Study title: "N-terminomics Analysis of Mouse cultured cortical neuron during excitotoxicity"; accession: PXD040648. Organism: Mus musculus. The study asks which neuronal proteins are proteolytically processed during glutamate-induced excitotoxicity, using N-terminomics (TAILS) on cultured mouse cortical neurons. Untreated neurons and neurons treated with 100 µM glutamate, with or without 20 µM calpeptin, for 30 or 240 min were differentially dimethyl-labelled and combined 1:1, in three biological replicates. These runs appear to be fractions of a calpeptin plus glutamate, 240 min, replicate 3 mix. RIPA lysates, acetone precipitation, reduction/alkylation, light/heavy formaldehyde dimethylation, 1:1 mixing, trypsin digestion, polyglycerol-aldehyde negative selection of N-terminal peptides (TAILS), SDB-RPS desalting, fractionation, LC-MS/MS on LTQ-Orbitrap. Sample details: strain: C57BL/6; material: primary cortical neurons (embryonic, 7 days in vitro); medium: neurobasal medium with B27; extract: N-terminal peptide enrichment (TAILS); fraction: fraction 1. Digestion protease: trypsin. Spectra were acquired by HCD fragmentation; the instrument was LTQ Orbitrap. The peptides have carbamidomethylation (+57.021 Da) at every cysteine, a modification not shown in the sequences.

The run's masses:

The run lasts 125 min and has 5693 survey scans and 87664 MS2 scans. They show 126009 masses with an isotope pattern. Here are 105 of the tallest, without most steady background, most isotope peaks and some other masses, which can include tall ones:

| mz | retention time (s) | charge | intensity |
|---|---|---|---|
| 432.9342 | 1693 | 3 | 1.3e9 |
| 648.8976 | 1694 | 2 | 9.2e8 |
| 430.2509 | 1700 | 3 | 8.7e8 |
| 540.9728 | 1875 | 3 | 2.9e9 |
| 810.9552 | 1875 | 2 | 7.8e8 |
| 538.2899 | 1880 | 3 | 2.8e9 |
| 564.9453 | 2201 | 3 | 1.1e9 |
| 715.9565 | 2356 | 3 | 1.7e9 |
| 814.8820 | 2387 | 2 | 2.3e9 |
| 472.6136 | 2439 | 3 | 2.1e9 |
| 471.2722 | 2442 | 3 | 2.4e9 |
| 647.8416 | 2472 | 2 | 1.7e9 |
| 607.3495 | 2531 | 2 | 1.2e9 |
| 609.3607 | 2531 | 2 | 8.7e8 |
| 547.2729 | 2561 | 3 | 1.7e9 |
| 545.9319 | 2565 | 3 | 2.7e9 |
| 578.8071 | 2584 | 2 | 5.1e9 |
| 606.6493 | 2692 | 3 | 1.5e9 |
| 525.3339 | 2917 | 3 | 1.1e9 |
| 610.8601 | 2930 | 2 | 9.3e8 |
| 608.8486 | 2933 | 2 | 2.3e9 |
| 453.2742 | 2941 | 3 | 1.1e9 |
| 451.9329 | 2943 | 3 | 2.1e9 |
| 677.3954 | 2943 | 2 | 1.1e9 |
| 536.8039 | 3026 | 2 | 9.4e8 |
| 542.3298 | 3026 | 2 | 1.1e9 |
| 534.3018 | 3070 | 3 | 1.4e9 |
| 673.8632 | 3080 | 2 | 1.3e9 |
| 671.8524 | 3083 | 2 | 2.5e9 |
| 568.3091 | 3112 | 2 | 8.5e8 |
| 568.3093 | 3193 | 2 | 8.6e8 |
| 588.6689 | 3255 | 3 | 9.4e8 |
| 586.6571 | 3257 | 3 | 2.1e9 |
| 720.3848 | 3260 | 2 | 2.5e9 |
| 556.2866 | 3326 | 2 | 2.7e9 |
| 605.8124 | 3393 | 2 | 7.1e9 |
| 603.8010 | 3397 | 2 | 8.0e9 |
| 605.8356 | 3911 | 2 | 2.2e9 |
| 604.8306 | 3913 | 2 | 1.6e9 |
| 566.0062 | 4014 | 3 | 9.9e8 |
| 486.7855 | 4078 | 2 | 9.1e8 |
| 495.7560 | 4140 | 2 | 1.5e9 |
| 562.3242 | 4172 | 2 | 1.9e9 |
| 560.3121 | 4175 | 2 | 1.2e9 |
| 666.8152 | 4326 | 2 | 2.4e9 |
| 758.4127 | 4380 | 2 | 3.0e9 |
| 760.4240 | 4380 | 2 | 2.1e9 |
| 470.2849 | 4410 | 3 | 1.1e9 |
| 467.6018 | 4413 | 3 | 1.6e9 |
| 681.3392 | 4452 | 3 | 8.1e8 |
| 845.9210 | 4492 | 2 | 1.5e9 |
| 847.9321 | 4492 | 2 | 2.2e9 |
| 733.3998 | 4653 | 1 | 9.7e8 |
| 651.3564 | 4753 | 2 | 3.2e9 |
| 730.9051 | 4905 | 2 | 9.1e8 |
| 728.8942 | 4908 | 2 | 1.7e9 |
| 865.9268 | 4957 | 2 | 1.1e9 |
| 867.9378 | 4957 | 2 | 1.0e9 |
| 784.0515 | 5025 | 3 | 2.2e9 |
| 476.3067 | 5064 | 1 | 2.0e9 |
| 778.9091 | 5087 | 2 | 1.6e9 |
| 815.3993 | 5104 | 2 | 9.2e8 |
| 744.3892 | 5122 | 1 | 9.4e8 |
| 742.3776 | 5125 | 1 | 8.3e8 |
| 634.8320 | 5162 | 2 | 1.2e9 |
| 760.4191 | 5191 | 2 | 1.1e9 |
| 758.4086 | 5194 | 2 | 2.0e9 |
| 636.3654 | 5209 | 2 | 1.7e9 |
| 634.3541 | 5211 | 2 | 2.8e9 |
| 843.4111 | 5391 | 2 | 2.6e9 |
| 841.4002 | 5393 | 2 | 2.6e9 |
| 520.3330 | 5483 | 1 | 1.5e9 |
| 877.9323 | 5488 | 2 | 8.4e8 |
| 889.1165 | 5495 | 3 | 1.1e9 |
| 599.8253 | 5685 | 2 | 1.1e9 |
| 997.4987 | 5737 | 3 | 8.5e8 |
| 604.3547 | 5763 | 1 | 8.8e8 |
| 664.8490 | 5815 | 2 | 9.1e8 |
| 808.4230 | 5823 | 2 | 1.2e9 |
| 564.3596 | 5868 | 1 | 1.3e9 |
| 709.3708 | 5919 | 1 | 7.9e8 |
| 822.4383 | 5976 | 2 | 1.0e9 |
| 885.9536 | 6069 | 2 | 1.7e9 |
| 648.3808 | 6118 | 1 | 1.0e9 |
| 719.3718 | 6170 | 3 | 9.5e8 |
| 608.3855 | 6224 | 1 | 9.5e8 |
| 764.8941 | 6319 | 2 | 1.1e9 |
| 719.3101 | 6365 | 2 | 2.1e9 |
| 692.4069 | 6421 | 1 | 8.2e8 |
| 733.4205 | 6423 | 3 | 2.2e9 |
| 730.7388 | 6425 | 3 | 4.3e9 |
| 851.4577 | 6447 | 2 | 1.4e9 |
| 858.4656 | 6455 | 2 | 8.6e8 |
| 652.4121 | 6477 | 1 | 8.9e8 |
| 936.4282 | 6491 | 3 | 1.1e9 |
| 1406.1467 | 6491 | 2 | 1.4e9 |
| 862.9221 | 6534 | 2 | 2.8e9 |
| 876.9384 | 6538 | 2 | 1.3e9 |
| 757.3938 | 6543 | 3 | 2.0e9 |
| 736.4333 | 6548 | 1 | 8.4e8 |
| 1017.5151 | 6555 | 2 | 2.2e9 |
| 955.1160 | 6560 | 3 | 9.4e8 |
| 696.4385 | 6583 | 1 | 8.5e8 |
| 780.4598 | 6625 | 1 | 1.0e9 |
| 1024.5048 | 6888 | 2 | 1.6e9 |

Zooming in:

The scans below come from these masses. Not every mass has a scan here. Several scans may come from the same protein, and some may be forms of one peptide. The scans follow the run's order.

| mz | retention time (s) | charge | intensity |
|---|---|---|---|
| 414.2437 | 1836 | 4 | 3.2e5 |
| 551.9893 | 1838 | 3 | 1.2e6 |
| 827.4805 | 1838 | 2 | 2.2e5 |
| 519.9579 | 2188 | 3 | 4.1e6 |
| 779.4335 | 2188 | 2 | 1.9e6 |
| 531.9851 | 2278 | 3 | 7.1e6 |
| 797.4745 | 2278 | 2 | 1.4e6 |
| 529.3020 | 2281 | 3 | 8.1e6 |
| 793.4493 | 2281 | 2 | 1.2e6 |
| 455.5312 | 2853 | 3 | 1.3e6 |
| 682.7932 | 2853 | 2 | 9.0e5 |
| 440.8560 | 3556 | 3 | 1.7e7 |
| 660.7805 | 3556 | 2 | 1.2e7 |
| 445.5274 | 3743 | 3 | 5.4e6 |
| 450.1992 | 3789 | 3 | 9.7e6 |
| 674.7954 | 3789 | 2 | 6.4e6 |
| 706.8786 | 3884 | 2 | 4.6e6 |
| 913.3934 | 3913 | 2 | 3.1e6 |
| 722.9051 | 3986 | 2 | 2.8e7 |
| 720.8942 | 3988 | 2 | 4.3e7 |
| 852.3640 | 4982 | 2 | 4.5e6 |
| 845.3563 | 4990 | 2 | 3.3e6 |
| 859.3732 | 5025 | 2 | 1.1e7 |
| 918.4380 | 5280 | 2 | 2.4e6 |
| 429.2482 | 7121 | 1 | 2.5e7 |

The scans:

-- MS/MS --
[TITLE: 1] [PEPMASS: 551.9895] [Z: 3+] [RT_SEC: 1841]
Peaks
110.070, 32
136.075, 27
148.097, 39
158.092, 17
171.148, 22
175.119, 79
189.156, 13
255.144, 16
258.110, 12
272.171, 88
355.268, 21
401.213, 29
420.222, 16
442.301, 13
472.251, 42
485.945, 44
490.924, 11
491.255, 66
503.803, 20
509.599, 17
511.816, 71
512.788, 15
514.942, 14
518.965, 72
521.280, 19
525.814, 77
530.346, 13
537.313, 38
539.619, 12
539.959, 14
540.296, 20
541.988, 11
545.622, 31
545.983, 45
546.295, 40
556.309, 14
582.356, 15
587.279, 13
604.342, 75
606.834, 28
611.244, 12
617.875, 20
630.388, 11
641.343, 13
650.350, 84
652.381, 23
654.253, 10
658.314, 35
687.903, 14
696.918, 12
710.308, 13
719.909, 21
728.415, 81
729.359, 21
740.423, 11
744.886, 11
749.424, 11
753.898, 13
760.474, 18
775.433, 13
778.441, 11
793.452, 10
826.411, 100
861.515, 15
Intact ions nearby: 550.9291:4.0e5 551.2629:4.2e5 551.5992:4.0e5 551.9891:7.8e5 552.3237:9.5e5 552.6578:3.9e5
Assignments: Y immonium = 136.075, y_1-NH3 = 158.092, a_2 = 171.148, y_1 = 175.119, b_3 = 355.268, y_4 = 420.222, b_4 = 442.301, y_13(3+) = 485.945, y_5 = 491.255, y_9(2+) = 512.788, y_14(3+) = 518.965, b_9(2+) = 525.814, parent-H2O(3+) = 545.983, y_10(2+) = 556.309, b_10(2+) = 582.356, y_6 = 604.342, y_11(2+) = 606.834, b_11(2+) = 617.875, b_6 = 630.388, y_12-H2O(2+) = 641.343, y_12(2+) = 650.350, b_12-H2O(2+) = 652.381, b_13-H2O(2+) = 687.903, b_13(2+) = 696.918, y_13-NH3(2+) = 719.909, y_13(2+) = 728.415, b_14(2+) = 740.423, y_7 = 760.474, b_7-H2O = 775.433, b_7 = 793.452, y_8 = 861.515
Interpretation: VVK(+28.03)STSYTK(+28.03)IASASR (highly likely)

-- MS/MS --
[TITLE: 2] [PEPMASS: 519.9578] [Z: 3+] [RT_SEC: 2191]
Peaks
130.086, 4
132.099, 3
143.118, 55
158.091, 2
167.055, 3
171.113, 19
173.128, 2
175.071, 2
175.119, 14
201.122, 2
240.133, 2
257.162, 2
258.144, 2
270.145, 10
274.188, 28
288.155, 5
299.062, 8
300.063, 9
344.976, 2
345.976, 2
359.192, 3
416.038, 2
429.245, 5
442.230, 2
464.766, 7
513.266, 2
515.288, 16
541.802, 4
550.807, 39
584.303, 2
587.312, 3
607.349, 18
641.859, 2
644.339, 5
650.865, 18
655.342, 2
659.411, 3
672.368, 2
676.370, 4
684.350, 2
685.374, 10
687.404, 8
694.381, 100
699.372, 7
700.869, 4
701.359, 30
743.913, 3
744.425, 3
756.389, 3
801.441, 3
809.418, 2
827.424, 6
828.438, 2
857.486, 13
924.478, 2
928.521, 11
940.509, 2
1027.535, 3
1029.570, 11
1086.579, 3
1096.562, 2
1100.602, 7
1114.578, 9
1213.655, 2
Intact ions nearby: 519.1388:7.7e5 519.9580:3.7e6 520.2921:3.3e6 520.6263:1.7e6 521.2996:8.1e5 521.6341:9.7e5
Assignments: a_2 = 143.118, y_1-NH3 = 158.091, b_2 = 171.113, internal SL-CO = 173.128, internal SS = 175.071, y_1 = 175.119, internal SL = 201.122, b_3-H2O = 240.133, y_2-NH3 = 257.162, b_3 = 258.144, internal SSL-H2O = 270.145, y_2 = 274.188, internal SSL = 288.155, internal SSLA = 359.192, y_8(2+) = 429.245, y_9(2+) = 464.766, y_10(2+) = 515.288, y_11-H2O(2+) = 541.802, y_11(2+) = 550.807, y_5 = 587.312, y_12(2+) = 607.349, y_13-H2O(2+) = 641.859, y_6 = 644.339, y_13(2+) = 650.865, y_14-H2O(2+) = 685.374, y_14(2+) = 694.381, y_7 = 701.359, y_15(2+) = 743.913, y_8 = 857.486, y_9 = 928.521, y_10 = 1029.570, y_11 = 1100.602
Interpretation: AVSSLATAK(+28.03)GGPSEVR (highly likely)

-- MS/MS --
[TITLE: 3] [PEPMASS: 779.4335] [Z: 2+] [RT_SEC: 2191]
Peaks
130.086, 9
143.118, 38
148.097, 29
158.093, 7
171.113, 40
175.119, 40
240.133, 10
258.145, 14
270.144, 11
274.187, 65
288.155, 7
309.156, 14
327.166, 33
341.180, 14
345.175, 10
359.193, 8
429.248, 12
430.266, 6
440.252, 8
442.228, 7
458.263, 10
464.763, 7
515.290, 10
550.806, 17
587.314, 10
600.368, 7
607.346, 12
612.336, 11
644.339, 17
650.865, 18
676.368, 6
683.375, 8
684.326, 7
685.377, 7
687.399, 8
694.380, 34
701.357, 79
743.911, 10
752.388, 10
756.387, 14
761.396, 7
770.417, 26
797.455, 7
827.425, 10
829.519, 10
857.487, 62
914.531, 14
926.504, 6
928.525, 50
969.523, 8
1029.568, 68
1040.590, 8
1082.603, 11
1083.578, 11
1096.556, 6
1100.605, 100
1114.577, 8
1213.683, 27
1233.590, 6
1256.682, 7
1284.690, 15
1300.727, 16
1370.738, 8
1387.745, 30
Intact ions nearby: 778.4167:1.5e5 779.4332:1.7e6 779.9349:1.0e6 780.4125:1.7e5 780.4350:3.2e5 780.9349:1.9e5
The same neutral mass as scan 2, at another charge and at about the same time. The peaks in common include that scan's y_10, y_10(2+), y_11, y_11(2+), y_12(2+), y_13(2+), y_14(2+) and y_15(2+).
Assignments: a_2 = 143.118, y_1-NH3 = 158.093, b_2 = 171.113, y_1 = 175.119, b_3-H2O = 240.133, b_3 = 258.145, internal SSL-H2O = 270.144, y_2 = 274.187, internal SSL = 288.155, b_4-H2O = 327.166, b_4 = 345.175, internal SSLA = 359.193, y_8(2+) = 429.248, a_5 = 430.266, b_5-H2O = 440.252, b_5 = 458.263, y_9(2+) = 464.763, y_10(2+) = 515.290, y_11(2+) = 550.806, y_5 = 587.314, y_12(2+) = 607.346, b_7-H2O = 612.336, y_6 = 644.339, y_13(2+) = 650.865, b_8-H2O = 683.375, y_7-NH3 = 684.326, y_14-H2O(2+) = 685.377, y_14(2+) = 694.380, y_7 = 701.357, y_15(2+) = 743.911, parent-H2O(2+) = 770.417, y_8 = 857.487, b_10 = 914.531, y_9 = 928.525, y_10 = 1029.568, y_11-H2O = 1082.603, y_11-NH3 = 1083.578, y_11 = 1100.605, y_12 = 1213.683, a_14 = 1256.682, b_14 = 1284.690, y_13 = 1300.727, y_14-NH3 = 1370.738, y_14 = 1387.745
Interpretation: AVSSLATAK(+28.03)GGPSEVR (highly likely)

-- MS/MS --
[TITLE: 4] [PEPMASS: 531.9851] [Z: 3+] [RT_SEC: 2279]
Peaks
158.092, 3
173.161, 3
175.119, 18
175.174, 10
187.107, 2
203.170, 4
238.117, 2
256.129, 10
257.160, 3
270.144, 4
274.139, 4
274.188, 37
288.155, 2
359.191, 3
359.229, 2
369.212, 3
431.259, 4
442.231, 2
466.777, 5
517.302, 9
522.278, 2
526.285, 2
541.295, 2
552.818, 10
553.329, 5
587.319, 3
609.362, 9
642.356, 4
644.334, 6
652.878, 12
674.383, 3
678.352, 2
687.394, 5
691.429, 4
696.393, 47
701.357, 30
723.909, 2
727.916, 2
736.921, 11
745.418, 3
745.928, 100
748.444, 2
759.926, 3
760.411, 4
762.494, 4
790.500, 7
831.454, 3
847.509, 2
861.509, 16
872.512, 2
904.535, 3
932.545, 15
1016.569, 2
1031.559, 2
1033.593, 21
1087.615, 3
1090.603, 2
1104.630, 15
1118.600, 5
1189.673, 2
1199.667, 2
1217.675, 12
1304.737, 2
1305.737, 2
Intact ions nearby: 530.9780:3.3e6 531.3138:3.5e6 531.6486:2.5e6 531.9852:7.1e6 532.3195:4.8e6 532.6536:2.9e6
Against scan 3, the neutral mass is about 36.08 Da heavier. Shared peaks include that scan's y_1, y_2, y_5, y_6 and y_7.
Assignments: y_1-NH3 = 158.092, y_1 = 175.119, a_2 = 175.174, internal VS = 187.107, b_2 = 203.170, internal VSS-H2O = 256.129, y_2-NH3 = 257.160, internal SSL-H2O = 270.144, internal VSS = 274.139, y_2 = 274.188, internal SSL = 288.155, internal SSLA = 359.191, y_8(2+) = 431.259, y_9(2+) = 466.777, y_10(2+) = 517.302, y_11(2+) = 552.818, y_5 = 587.319, y_12(2+) = 609.362, y_6 = 644.334, y_13(2+) = 652.878, y_14-H2O(2+) = 687.394, y_14(2+) = 696.393, y_7 = 701.357, y_15-H2O(2+) = 736.921, y_15(2+) = 745.928, y_8 = 861.509, y_9 = 932.545, y_10-NH3 = 1016.569, y_10 = 1033.593, y_11-NH3 = 1087.615, y_11 = 1104.630, y_13 = 1304.737, y_13 M+1 = 1305.737
Interpretation: (+32.06)-AVSSLATAK(+32.06)GGPSEVR (highly likely)

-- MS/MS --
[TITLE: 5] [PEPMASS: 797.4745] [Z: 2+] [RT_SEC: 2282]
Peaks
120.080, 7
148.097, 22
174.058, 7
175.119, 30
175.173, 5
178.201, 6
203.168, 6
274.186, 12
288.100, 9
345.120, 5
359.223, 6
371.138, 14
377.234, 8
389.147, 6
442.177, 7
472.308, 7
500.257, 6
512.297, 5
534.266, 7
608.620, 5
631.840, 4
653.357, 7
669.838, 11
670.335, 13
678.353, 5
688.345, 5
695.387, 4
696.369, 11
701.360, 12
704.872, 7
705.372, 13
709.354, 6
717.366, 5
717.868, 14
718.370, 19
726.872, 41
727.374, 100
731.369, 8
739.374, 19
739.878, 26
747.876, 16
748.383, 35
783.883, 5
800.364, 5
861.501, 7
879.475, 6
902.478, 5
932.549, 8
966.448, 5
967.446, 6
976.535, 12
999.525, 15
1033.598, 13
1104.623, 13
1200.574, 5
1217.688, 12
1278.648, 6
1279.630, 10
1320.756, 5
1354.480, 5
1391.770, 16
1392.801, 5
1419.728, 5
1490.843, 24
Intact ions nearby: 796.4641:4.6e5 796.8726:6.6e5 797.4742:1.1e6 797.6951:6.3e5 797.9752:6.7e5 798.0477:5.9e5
The same neutral mass as scan 4, in a different charge state and at about the same time. The peaks in common include scan 4's b_2, y_1, y_2, y_7, y_8, y_9, y_10 and y_11.
Assignments: y_1 = 175.119, a_2 = 175.173, b_2 = 203.168, y_2 = 274.186, b_4-H2O = 359.223, b_4 = 377.234, b_5-H2O = 472.308, y_7 = 701.360, y_8 = 861.501, y_9 = 932.549, y_10 = 1033.598, y_11 = 1104.623, b_14 = 1320.756, y_14 = 1391.770, y_15 = 1490.843
Interpretation: (+32.06)-AVSSLATAK(+32.06)GGPSEVR (highly likely)

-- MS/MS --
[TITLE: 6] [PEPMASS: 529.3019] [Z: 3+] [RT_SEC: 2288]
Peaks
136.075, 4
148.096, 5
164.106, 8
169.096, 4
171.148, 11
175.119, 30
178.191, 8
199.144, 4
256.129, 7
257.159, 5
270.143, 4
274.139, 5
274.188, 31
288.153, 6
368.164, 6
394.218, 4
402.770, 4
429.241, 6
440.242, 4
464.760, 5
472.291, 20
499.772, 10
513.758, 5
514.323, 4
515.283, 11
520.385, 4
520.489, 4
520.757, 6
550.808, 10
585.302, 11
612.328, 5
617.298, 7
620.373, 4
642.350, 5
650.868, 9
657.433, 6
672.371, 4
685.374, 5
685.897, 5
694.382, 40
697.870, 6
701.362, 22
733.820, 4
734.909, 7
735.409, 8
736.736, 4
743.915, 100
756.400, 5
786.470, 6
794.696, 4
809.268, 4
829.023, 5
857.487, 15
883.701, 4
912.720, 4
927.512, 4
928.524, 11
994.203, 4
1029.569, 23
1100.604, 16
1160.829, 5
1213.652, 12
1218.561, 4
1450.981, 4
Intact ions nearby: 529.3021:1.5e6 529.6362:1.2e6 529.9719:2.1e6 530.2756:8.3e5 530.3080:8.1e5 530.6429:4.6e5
Relative to scan 3, the neutral mass is about 28.03 Da heavier. Recurring here: scan 3's y_9(2+), y_10, y_10(2+), y_11, y_11(2+), y_13(2+), y_14(2+) and y_15(2+). Shifted by that mass: that scan's b_2 to 199.144.
Assignments: a_2 = 171.148, y_1 = 175.119, b_2 = 199.144, internal VSS-H2O = 256.129, y_2-NH3 = 257.159, internal SSL-H2O = 270.143, internal VSS = 274.139, y_2 = 274.188, internal SSL = 288.153, y_8(2+) = 429.241, y_9(2+) = 464.760, y_10(2+) = 515.283, y_11(2+) = 550.808, y_13-NH3(2+) = 642.350, y_13(2+) = 650.868, y_14-H2O(2+) = 685.374, y_14(2+) = 694.382, b_15-NH3(2+) = 697.870, y_7 = 701.362, y_15-H2O(2+) = 734.909, y_15-NH3(2+) = 735.409, y_15(2+) = 743.915, y_8 = 857.487, y_9 = 928.524, y_10 = 1029.569, y_11 = 1100.604
Interpretation: (+28.03)-AVSSLATAK(+28.03)GGPSEVR (highly likely)

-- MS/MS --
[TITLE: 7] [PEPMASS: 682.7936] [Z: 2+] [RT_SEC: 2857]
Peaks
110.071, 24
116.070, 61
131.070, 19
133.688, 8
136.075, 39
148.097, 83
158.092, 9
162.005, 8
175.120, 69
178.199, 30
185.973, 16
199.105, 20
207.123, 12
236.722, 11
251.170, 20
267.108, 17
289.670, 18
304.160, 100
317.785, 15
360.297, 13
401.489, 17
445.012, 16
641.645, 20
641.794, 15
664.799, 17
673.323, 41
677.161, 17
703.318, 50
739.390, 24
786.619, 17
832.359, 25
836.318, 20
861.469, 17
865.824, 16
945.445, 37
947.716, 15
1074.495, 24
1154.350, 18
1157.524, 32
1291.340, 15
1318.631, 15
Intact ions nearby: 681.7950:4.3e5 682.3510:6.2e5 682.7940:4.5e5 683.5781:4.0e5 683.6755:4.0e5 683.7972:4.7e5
Assignments: H immonium = 110.071, a_1 = 116.070, y_1-NH3 = 158.092, y_1 = 175.120, y_2 = 304.160, y_5 = 703.318, y_6 = 832.359, y_7 = 945.445, y_8 = 1074.495, y_9-CH4SO = 1157.524
Interpretation: (+28.03)-DM(+15.99)ELEHFDER (highly likely)

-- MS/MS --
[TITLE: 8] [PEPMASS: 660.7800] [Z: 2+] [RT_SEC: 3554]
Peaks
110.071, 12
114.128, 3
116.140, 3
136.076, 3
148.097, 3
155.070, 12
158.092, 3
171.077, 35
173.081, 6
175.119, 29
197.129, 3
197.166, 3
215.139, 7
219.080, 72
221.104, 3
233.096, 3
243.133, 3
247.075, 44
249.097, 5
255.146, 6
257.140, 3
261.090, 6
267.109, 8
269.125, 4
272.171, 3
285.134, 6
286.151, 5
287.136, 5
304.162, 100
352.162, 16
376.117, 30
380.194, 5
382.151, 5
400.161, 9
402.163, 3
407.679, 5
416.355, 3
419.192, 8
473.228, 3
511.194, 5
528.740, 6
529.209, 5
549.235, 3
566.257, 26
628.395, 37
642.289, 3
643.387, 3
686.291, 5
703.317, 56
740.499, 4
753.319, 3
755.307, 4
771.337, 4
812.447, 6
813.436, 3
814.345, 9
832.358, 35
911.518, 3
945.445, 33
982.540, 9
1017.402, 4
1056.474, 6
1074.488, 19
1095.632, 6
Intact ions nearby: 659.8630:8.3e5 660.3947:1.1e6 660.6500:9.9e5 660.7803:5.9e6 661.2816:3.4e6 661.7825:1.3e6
Against scan 7, this peptide measures about 44.03 Da lighter. Shared peaks include that scan's y_1, y_2, y_5, y_6, y_7 and y_8.
Assignments: H immonium = 110.071, y_1-NH3 = 158.092, y_1 = 175.119, internal EL-CO = 215.139, a_2 = 219.080, internal ME-CO = 233.096, internal EL = 243.133, b_2 = 247.075, internal EH-H2O = 249.097, internal HF-CO = 257.140, internal ME = 261.090, internal EH = 267.109, internal HF = 285.134, y_2-H2O = 286.151, y_2-NH3 = 287.136, y_2 = 304.162, y_5(2+) = 352.162, b_3 = 376.117, internal LEH = 380.194, internal HFD = 400.161, y_3-NH3 = 402.163, y_6-H2O(2+) = 407.679, y_3 = 419.192, y_7(2+) = 473.228, y_8-H2O(2+) = 528.740, internal EHFD = 529.209, y_4-NH3 = 549.235, y_4 = 566.257, y_5-NH3 = 686.291, y_5 = 703.317, b_6 = 755.307, y_6-H2O = 814.345, y_6 = 832.358, y_7 = 945.445, b_8 = 1017.402, y_8-H2O = 1056.474, y_8 = 1074.488
Interpretation: DMELEHFDER (almost certain)

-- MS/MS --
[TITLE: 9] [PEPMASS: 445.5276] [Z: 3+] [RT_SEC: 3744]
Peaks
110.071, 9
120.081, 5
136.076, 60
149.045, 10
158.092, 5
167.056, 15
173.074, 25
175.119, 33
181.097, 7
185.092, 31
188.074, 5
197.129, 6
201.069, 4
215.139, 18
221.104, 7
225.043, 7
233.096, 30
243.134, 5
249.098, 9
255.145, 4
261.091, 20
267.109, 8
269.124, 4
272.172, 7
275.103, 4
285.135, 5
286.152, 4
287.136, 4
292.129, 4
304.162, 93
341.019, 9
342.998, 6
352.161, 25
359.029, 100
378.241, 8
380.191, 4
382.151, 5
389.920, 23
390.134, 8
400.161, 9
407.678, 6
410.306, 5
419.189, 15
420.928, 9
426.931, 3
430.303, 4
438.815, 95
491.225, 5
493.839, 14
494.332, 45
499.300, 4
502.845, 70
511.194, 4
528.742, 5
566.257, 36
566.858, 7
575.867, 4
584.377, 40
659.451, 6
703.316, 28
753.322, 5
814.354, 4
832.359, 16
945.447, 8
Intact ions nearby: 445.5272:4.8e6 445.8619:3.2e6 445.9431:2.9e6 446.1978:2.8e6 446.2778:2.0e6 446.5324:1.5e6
Assignments: -
Interpretation: unidentified

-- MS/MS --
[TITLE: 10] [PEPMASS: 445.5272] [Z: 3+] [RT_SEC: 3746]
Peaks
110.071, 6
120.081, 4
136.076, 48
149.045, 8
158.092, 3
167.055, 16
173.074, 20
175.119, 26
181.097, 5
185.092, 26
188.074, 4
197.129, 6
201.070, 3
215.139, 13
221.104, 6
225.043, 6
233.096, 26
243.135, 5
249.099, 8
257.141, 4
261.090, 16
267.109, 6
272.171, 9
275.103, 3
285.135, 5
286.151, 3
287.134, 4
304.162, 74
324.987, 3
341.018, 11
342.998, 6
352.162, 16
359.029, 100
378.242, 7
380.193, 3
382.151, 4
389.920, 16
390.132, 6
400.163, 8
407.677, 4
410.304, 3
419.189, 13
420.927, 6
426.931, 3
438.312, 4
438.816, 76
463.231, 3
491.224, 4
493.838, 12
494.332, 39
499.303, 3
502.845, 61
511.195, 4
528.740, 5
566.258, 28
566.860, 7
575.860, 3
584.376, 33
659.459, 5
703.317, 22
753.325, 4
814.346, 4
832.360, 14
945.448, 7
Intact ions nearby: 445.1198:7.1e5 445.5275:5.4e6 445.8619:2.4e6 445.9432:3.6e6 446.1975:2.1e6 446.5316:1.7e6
Assignments: -
Interpretation: not identified

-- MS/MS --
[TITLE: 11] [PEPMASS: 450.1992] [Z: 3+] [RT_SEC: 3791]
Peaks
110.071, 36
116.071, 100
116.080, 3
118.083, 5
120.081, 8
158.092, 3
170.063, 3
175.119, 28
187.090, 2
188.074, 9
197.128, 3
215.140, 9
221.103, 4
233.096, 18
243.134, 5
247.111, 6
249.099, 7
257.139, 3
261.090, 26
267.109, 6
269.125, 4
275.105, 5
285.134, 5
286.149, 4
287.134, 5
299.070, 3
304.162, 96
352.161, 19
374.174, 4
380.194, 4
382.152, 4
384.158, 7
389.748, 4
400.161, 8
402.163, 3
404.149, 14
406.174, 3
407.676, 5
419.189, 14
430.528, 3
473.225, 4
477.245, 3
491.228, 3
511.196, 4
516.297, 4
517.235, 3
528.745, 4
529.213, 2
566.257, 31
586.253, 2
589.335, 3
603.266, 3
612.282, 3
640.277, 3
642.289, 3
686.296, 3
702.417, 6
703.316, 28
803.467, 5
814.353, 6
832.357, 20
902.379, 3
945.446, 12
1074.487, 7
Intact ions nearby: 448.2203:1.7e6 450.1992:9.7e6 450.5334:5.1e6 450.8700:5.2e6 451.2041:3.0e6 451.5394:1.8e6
Against scan 7, the neutral mass is about 16.00 Da lighter. Shared peaks include scan 7's y_1, y_2, y_5, y_6, y_7 and y_8.
Assignments: H immonium = 110.071, a_1 = 116.071, F immonium = 120.081, y_1-NH3 = 158.092, y_1 = 175.119, internal EL-CO = 215.140, internal ME-CO = 233.096, internal EL = 243.134, a_2 = 247.111, internal EH-H2O = 249.099, internal HF-CO = 257.139, internal ME = 261.090, internal EH = 267.109, b_2 = 275.105, internal HF = 285.134, y_2-H2O = 286.149, y_2-NH3 = 287.134, y_2 = 304.162, y_5(2+) = 352.161, internal MEL = 374.174, internal LEH = 380.194, internal HFD = 400.161, y_3-NH3 = 402.163, b_3 = 404.149, y_6-H2O(2+) = 407.676, y_3 = 419.189, y_7(2+) = 473.225, b_4 = 517.235, y_8-H2O(2+) = 528.745, y_4 = 566.257, y_9(2+) = 603.266, y_5-NH3 = 686.296, y_5 = 703.316, y_6-H2O = 814.353, y_6 = 832.357, y_7 = 945.446, y_8 = 1074.487
Interpretation: (+28.03)-DMELEHFDER (highly likely)

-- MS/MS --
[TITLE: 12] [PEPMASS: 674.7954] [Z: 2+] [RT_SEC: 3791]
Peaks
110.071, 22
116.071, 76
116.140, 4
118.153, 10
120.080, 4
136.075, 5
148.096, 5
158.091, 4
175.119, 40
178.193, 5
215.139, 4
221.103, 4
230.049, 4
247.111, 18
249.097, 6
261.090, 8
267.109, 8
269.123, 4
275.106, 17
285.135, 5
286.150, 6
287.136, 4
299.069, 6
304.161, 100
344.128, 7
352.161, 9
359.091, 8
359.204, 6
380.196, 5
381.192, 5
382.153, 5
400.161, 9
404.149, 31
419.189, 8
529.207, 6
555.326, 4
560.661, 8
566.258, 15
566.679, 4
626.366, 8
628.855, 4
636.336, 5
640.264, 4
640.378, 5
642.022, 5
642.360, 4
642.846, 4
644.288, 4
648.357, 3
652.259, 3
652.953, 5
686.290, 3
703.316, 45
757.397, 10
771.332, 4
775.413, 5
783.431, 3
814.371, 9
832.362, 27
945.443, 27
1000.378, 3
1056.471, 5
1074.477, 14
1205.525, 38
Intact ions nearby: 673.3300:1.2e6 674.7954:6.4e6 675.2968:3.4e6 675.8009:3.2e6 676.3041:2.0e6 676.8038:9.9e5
Same neutral mass as scan 11, at another charge and at about the same time. The peaks in common include scan 11's y_2, y_3, y_4, y_5, y_5(2+), y_6, y_7 and y_8.
Assignments: H immonium = 110.071, a_1 = 116.071, F immonium = 120.080, y_1-NH3 = 158.091, y_1 = 175.119, a_2 = 247.111, internal EH-H2O = 249.097, internal ME = 261.090, internal EH = 267.109, b_2 = 275.106, internal HF = 285.135, y_2-H2O = 286.150, y_2-NH3 = 287.136, y_2 = 304.161, y_5(2+) = 352.161, internal LEH = 380.196, internal HFD = 400.161, b_3 = 404.149, y_3 = 419.189, internal EHFD = 529.207, y_4 = 566.258, y_5-NH3 = 686.290, y_5 = 703.316, y_6 = 832.362, y_7 = 945.443, y_8-H2O = 1056.471, y_8 = 1074.477, y_9 = 1205.525
Interpretation: (+28.03)-DMELEHFDER (highly likely)

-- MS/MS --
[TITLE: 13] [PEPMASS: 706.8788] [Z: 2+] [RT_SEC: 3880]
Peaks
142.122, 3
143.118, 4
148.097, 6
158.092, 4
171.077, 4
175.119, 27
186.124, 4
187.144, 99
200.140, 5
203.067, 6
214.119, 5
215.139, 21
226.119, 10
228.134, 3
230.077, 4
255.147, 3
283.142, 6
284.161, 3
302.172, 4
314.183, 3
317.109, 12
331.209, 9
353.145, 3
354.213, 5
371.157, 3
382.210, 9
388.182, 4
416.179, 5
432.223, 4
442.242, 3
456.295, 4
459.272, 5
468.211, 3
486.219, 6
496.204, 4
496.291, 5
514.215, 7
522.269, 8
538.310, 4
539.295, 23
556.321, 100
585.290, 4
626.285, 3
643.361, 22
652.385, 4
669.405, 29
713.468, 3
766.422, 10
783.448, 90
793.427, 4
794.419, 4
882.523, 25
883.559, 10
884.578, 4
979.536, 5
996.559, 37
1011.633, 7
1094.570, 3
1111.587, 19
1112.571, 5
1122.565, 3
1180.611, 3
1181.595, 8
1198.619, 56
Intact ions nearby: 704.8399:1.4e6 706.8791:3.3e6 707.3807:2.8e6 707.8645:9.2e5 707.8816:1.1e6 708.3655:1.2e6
Assignments: y_1-NH3 = 158.092, y_1 = 175.119, internal NV-CO = 186.124, a_2 = 187.144, internal NL-CO = 200.140, internal SD = 203.067, internal NV = 214.119, b_2 = 215.139, internal PQ = 226.119, internal NL = 228.134, internal DN = 230.077, internal PQG = 283.142, b_3-H2O = 284.161, b_3 = 302.172, y_3-NH3 = 314.183, internal SDN = 317.109, y_3 = 331.209, internal PQGV = 382.210, internal SDNV = 416.179, y_4-NH3 = 442.242, y_4 = 459.272, b_5-NH3 = 514.215, y_5-NH3 = 539.295, y_5 = 556.321, y_6-NH3 = 652.385, y_6 = 669.405, y_7-NH3 = 766.422, y_7 = 783.448, y_8 = 882.523, y_9-NH3 = 979.536, y_9 = 996.559, y_10-NH3 = 1094.570, y_10 = 1111.587, y_11-H2O = 1180.611, y_11-NH3 = 1181.595, y_11 = 1198.619
Interpretation: TLSDNVNLPQGVR (almost certain)

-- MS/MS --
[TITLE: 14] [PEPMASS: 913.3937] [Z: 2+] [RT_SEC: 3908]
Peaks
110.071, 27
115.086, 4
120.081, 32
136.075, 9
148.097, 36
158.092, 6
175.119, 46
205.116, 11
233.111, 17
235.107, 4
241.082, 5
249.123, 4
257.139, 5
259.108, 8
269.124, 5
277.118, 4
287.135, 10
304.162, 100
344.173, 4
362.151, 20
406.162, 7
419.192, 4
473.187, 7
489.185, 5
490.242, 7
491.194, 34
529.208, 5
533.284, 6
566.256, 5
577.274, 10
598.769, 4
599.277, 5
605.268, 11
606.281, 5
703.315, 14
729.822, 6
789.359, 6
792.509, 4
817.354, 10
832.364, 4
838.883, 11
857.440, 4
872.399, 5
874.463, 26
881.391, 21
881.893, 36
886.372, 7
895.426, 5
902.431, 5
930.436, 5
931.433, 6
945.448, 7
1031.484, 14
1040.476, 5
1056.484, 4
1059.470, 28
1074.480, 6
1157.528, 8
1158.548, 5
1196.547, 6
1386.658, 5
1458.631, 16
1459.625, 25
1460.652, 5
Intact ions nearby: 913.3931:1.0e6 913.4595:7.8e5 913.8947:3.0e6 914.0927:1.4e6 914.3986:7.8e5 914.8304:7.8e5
Against scan 7, this peptide measures about 461.20 Da heavier. Recurring here: that scan's y_1, y_2, y_5, y_6, y_7 and y_8.
Assignments: H immonium = 110.071, F immonium = 120.081, y_1-NH3 = 158.092, y_1 = 175.119, a_2 = 249.123, b_2-H2O = 259.108, b_2 = 277.118, y_2-NH3 = 287.135, y_2 = 304.162, y_3 = 419.192, b_4 = 490.242, internal EHFD = 529.208, y_4 = 566.256, a_5 = 577.274, b_5 = 605.268, y_5 = 703.315, b_7-CH4SO = 817.354, y_6 = 832.364, parent-CH4SO(2+) = 881.391, parent-CH4SO(2+) M+1 = 881.893, b_8-CH4SO = 930.436, y_7 = 945.448, y_8-H2O = 1056.484, b_9-CH4SO = 1059.470, y_8 = 1074.480, y_9-CH4SO = 1157.528, b_12-CH4SO = 1458.631, b_12-CH4SO M+1 = 1459.625
Interpretation: (+42.01)-SFGRDM(+15.99)ELEHFDER (almost certain)

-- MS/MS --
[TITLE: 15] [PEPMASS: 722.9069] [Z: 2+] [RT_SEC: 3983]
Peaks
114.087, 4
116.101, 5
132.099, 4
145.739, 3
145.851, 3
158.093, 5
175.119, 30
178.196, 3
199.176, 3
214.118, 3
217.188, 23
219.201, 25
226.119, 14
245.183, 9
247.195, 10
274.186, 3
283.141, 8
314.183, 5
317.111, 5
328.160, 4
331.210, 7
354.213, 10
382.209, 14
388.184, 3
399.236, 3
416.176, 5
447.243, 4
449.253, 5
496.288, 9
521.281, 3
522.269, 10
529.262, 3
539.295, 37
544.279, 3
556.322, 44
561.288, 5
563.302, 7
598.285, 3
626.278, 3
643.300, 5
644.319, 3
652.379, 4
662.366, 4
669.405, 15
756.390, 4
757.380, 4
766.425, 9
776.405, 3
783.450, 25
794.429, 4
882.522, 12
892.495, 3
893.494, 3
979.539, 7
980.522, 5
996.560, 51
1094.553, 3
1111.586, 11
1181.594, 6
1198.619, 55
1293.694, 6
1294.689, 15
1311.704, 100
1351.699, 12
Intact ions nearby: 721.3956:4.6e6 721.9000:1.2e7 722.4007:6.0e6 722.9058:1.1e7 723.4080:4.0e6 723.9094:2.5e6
Relative to scan 13, the neutral mass is about 32.06 Da heavier. The peaks in common include that scan's y_3, y_5, y_6, y_7, y_8, y_9, y_10 and y_11. Shifted by that mass: scan 13's b_2 to 247.195.
Assignments: y_1-NH3 = 158.093, y_1 = 175.119, internal NV = 214.118, a_2 = 219.201, internal PQ = 226.119, b_2 = 247.195, y_2 = 274.186, internal PQG = 283.141, y_3-NH3 = 314.183, internal SDN = 317.111, internal NVN = 328.160, y_3 = 331.210, internal PQGV = 382.209, internal SDNV = 416.176, b_4 = 449.253, y_5-NH3 = 539.295, y_5 = 556.322, b_5 = 563.302, y_6-NH3 = 652.379, b_6 = 662.366, y_6 = 669.405, y_7-NH3 = 766.425, b_7 = 776.405, y_7 = 783.450, y_8 = 882.522, y_9-NH3 = 979.539, y_9 = 996.560, y_10-NH3 = 1094.553, y_10 = 1111.586, y_11-NH3 = 1181.594, y_11 = 1198.619, y_12-H2O = 1293.694, y_12 = 1311.704
Interpretation: (+32.06)-TLSDNVNLPQGVR (highly likely)

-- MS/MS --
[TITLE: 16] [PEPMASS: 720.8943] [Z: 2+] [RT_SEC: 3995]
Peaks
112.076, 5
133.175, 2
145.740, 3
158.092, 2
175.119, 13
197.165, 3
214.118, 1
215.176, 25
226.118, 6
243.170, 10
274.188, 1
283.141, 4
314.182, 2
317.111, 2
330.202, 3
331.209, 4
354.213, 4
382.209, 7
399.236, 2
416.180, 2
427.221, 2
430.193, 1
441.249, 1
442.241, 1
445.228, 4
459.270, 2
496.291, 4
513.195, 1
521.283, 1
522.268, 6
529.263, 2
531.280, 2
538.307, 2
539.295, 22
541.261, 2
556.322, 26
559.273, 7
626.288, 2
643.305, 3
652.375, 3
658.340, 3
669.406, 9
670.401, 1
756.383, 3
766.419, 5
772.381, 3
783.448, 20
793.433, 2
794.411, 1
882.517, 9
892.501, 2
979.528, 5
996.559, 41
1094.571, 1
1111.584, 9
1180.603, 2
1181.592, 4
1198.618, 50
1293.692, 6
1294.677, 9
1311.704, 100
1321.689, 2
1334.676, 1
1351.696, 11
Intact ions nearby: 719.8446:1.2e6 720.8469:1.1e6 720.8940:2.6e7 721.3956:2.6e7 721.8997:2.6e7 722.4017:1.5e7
Against scan 13, this peptide measures about 28.03 Da heavier. Recurring here: scan 13's y_4, y_5, y_6, y_7, y_8, y_9, y_10 and y_11. Shifted by that mass: that scan's b_2 to 243.170, b_3 to 330.202.
Assignments: y_1-NH3 = 158.092, y_1 = 175.119, internal NV = 214.118, a_2 = 215.176, internal PQ = 226.118, b_2 = 243.170, y_2 = 274.188, internal PQG = 283.141, y_3-NH3 = 314.182, internal SDN = 317.111, b_3 = 330.202, y_3 = 331.209, internal PQGV = 382.209, internal SDNV = 416.180, b_4-H2O = 427.221, internal LSDN = 430.193, internal NVNL = 441.249, y_4-NH3 = 442.241, b_4 = 445.228, y_4 = 459.270, a_5 = 531.280, y_5-NH3 = 539.295, b_5-H2O = 541.261, y_5 = 556.322, b_5 = 559.273, y_6-NH3 = 652.375, b_6 = 658.340, y_6 = 669.406, y_7-NH3 = 766.419, b_7 = 772.381, y_7 = 783.448, y_8 = 882.517, y_9-NH3 = 979.528, y_9 = 996.559, y_10-NH3 = 1094.571, y_10 = 1111.584, y_11-H2O = 1180.603, y_11-NH3 = 1181.592, y_11 = 1198.618, y_12-H2O = 1293.692, y_12-NH3 = 1294.677, y_12 = 1311.704
Interpretation: (+28.03)-TLSDNVNLPQGVR (highly likely)

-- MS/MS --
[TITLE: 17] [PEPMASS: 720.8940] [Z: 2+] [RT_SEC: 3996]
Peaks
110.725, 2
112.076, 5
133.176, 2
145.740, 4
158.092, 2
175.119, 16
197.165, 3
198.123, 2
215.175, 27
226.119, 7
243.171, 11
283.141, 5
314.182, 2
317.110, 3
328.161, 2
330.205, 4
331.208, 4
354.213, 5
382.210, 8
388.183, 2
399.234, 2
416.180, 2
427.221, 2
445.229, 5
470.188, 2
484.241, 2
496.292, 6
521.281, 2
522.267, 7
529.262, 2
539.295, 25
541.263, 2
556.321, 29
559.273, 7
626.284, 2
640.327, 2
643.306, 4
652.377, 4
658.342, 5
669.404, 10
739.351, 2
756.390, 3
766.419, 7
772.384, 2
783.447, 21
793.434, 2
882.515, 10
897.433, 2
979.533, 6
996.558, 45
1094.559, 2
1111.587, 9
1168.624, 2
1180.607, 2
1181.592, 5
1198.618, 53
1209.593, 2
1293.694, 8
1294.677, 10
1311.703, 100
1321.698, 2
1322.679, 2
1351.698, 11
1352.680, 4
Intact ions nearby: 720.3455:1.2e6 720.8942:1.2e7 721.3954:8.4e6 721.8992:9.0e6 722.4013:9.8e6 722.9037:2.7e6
Same precursor as scan 16 and at about the same time. Shared peaks include that scan's y_5, y_6, y_7, y_8, y_9, y_10, y_11 and y_12.
Assignments: y_1-NH3 = 158.092, y_1 = 175.119, internal PQ-CO = 198.123, a_2 = 215.175, internal PQ = 226.119, b_2 = 243.171, internal PQG = 283.141, y_3-NH3 = 314.182, internal SDN = 317.110, internal NVN = 328.161, b_3 = 330.205, y_3 = 331.208, internal PQGV = 382.210, internal SDNV = 416.180, b_4-H2O = 427.221, b_4 = 445.229, y_5-NH3 = 539.295, b_5-H2O = 541.263, y_5 = 556.321, b_5 = 559.273, b_6-H2O = 640.327, y_6-NH3 = 652.377, b_6 = 658.342, y_6 = 669.404, y_7-NH3 = 766.419, b_7 = 772.384, y_7 = 783.447, y_8 = 882.515, y_9-NH3 = 979.533, y_9 = 996.558, y_10-NH3 = 1094.559, y_10 = 1111.587, y_11-H2O = 1180.607, y_11-NH3 = 1181.592, y_11 = 1198.618, y_12-H2O = 1293.694, y_12-NH3 = 1294.677, y_12 = 1311.703
Interpretation: (+28.03)-TLSDNVNLPQGVR (highly likely)

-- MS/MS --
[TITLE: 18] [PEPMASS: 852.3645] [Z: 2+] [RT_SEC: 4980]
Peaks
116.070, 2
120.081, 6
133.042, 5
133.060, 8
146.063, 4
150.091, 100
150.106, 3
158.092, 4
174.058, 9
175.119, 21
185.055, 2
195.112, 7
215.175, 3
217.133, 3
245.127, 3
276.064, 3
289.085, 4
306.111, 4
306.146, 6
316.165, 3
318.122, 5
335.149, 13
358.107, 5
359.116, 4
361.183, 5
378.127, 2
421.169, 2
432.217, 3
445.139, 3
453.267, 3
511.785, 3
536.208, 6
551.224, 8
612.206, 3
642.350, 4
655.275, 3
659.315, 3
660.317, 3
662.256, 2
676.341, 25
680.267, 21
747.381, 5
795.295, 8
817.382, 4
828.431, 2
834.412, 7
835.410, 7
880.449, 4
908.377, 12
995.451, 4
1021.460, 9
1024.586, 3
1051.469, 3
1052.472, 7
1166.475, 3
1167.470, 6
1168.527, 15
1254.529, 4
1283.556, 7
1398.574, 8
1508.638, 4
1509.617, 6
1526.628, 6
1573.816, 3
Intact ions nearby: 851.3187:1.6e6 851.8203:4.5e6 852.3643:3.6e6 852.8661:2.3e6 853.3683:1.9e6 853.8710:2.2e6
Assignments: -
Interpretation: unassigned

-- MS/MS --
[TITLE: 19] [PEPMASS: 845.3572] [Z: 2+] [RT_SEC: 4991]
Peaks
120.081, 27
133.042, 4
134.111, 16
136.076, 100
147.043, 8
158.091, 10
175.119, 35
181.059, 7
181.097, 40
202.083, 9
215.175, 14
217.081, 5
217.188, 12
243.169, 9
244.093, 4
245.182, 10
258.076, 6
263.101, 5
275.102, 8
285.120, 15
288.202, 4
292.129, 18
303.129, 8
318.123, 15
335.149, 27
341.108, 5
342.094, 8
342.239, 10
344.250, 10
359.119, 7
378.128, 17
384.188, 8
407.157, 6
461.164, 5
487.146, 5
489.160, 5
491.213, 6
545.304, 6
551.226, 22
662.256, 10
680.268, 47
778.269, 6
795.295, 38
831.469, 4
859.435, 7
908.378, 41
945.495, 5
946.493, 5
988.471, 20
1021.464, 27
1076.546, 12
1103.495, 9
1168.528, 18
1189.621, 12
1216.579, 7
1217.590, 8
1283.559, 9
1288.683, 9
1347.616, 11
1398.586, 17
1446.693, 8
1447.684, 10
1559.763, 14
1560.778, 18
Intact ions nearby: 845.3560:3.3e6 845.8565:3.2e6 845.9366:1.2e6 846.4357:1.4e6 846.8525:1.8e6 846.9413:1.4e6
Assignments: F immonium = 120.081, C(cam) immonium = 133.042, Y immonium = 136.076, y_1-NH3 = 158.091, y_1 = 175.119, internal ES = 217.081, internal QD = 244.093, internal DF = 263.101, b_2-NH3 = 275.102, b_2 = 292.129, y_2-NH3 = 318.123, y_2 = 335.149, internal QDD = 359.119, internal DDF = 378.128, b_3 = 407.157, internal DDFL = 491.213, y_4 = 551.226, y_5-H2O = 662.256, y_5 = 680.268, y_6-NH3 = 778.269, y_6 = 795.295, y_7 = 908.378, y_8 = 1021.464, y_9 = 1168.528, y_10 = 1283.559, y_11 = 1398.586
Interpretation: YQDDFLLDESECR (almost certain)

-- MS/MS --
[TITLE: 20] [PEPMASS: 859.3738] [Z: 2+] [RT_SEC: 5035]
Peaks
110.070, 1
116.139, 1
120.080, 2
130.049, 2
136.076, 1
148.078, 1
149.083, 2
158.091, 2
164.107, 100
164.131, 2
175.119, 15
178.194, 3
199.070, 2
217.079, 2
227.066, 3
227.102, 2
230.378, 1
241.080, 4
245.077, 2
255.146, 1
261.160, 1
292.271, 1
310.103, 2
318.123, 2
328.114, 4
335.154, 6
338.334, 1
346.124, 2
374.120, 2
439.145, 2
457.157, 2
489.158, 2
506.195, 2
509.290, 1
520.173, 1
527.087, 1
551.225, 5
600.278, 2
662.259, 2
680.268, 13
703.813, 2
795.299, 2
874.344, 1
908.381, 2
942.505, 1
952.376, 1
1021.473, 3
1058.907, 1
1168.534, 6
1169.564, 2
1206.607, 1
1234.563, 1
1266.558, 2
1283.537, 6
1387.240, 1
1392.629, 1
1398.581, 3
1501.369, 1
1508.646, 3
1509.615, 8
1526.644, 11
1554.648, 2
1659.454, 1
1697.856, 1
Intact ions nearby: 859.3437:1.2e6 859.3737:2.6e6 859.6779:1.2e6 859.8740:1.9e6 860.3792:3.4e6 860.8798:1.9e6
Relative to scan 19, this peptide measures about 28.03 Da heavier. Shared peaks include that scan's y_2, y_4, y_5, y_6, y_7, y_8, y_9 and y_11.
Assignments: F immonium = 120.080, Y immonium = 136.076, y_1-NH3 = 158.091, a_1 = 164.107, y_1 = 175.119, internal DE-H2O = 227.066, internal DE = 245.077, internal FL = 261.160, y_2-NH3 = 318.123, internal ESE-H2O = 328.114, y_2 = 335.154, internal ESE = 346.124, y_4 = 551.225, y_5-H2O = 662.259, y_5 = 680.268, y_6 = 795.299, y_7 = 908.381, y_8 = 1021.473, y_9 = 1168.534, y_11 = 1398.581, y_12-H2O = 1508.646, y_12-NH3 = 1509.615, y_12 = 1526.644
Interpretation: (+28.03)-YQDDFLLDESECR (highly likely)

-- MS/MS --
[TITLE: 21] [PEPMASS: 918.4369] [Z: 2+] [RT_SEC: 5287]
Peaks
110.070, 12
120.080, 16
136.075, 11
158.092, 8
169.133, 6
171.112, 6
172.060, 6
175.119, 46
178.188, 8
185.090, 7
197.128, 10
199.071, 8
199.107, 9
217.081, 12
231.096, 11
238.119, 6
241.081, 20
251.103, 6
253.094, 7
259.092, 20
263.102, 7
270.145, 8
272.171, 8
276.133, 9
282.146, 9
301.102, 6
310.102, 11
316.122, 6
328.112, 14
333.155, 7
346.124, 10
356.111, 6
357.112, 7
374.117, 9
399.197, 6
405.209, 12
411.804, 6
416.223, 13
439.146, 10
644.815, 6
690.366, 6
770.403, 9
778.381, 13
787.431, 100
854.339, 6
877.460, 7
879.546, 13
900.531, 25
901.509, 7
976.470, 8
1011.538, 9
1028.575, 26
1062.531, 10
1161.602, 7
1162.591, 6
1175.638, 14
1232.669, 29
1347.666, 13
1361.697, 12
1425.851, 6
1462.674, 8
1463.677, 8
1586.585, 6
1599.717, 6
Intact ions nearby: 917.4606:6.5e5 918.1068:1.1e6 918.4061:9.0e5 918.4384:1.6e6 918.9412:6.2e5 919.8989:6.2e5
Assignments: F immonium = 120.080, y_1-NH3 = 158.092, y_1 = 175.119, internal ES-H2O = 199.071, internal ES = 217.081, a_2 = 231.096, b_2-H2O = 241.081, b_2 = 259.092, internal PAT = 270.145, internal FQ = 276.133, b_3-H2O = 328.112, internal GFQ = 333.155, b_3 = 346.124, y_3 = 405.209, y_7-NH3 = 770.403, y_7 = 787.431, y_9-NH3 = 1011.538, y_9 = 1028.575, y_10 = 1175.638, y_11 = 1232.669, y_12 = 1361.697
Interpretation: EESEEGFQIPATITER (almost certain)

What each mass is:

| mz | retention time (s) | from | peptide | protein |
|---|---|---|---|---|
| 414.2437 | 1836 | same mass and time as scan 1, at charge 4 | VVK(+28.03)STSYTK(+28.03)IASASR | Dclk1 |
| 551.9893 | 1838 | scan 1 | VVK(+28.03)STSYTK(+28.03)IASASR | Dclk1 |
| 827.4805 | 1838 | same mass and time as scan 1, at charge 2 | VVK(+28.03)STSYTK(+28.03)IASASR | Dclk1 |
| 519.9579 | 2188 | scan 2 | AVSSLATAK(+28.03)GGPSEVR | Dclk1 |
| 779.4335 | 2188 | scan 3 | AVSSLATAK(+28.03)GGPSEVR | Dclk1 |
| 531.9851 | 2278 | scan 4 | (+32.06)-AVSSLATAK(+32.06)GGPSEVR | Dclk1 |
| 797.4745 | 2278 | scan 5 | (+32.06)-AVSSLATAK(+32.06)GGPSEVR | Dclk1 |
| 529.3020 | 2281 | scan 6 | (+28.03)-AVSSLATAK(+28.03)GGPSEVR | Dclk1 |
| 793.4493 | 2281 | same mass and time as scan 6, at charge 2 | (+28.03)-AVSSLATAK(+28.03)GGPSEVR | Dclk1 |
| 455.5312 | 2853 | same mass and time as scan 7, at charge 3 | (+28.03)-DM(+15.99)ELEHFDER | Dclk1 |
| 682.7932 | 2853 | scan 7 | (+28.03)-DM(+15.99)ELEHFDER | Dclk1 |
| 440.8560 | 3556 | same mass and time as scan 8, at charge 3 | DMELEHFDER | Dclk1 |
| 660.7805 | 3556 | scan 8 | DMELEHFDER | Dclk1 |
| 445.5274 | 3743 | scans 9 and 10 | not assigned | - |
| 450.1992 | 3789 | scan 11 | (+28.03)-DMELEHFDER | Dclk1 |
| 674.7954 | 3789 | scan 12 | (+28.03)-DMELEHFDER | Dclk1 |
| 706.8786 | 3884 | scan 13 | TLSDNVNLPQGVR | Dclk1 |
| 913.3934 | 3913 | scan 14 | (+42.01)-SFGRDM(+15.99)ELEHFDER | Dclk1 |
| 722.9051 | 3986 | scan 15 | (+32.06)-TLSDNVNLPQGVR | Dclk1 |
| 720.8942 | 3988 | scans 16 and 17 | (+28.03)-TLSDNVNLPQGVR | Dclk1 |
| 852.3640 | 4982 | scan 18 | not assigned | - |
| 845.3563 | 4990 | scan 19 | YQDDFLLDESECR | Dclk1 |
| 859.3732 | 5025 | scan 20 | (+28.03)-YQDDFLLDESECR | Dclk1 |
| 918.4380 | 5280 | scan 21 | EESEEGFQIPATITER | Dclk1 |
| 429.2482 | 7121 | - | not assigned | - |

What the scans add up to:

- Scans 1, 2, 3, 4, 5, 6, 7, 8, 11, 12, 13, 14, 15, 16, 17, 19, 20 and 21: 7 peptides of Serine/threonine-protein kinase DCLK1 (Dclk1, Q9JLM8). These scans cover residues 2-15, 94-106, 162-177, 265-292 and 390-405 of its 756 residues.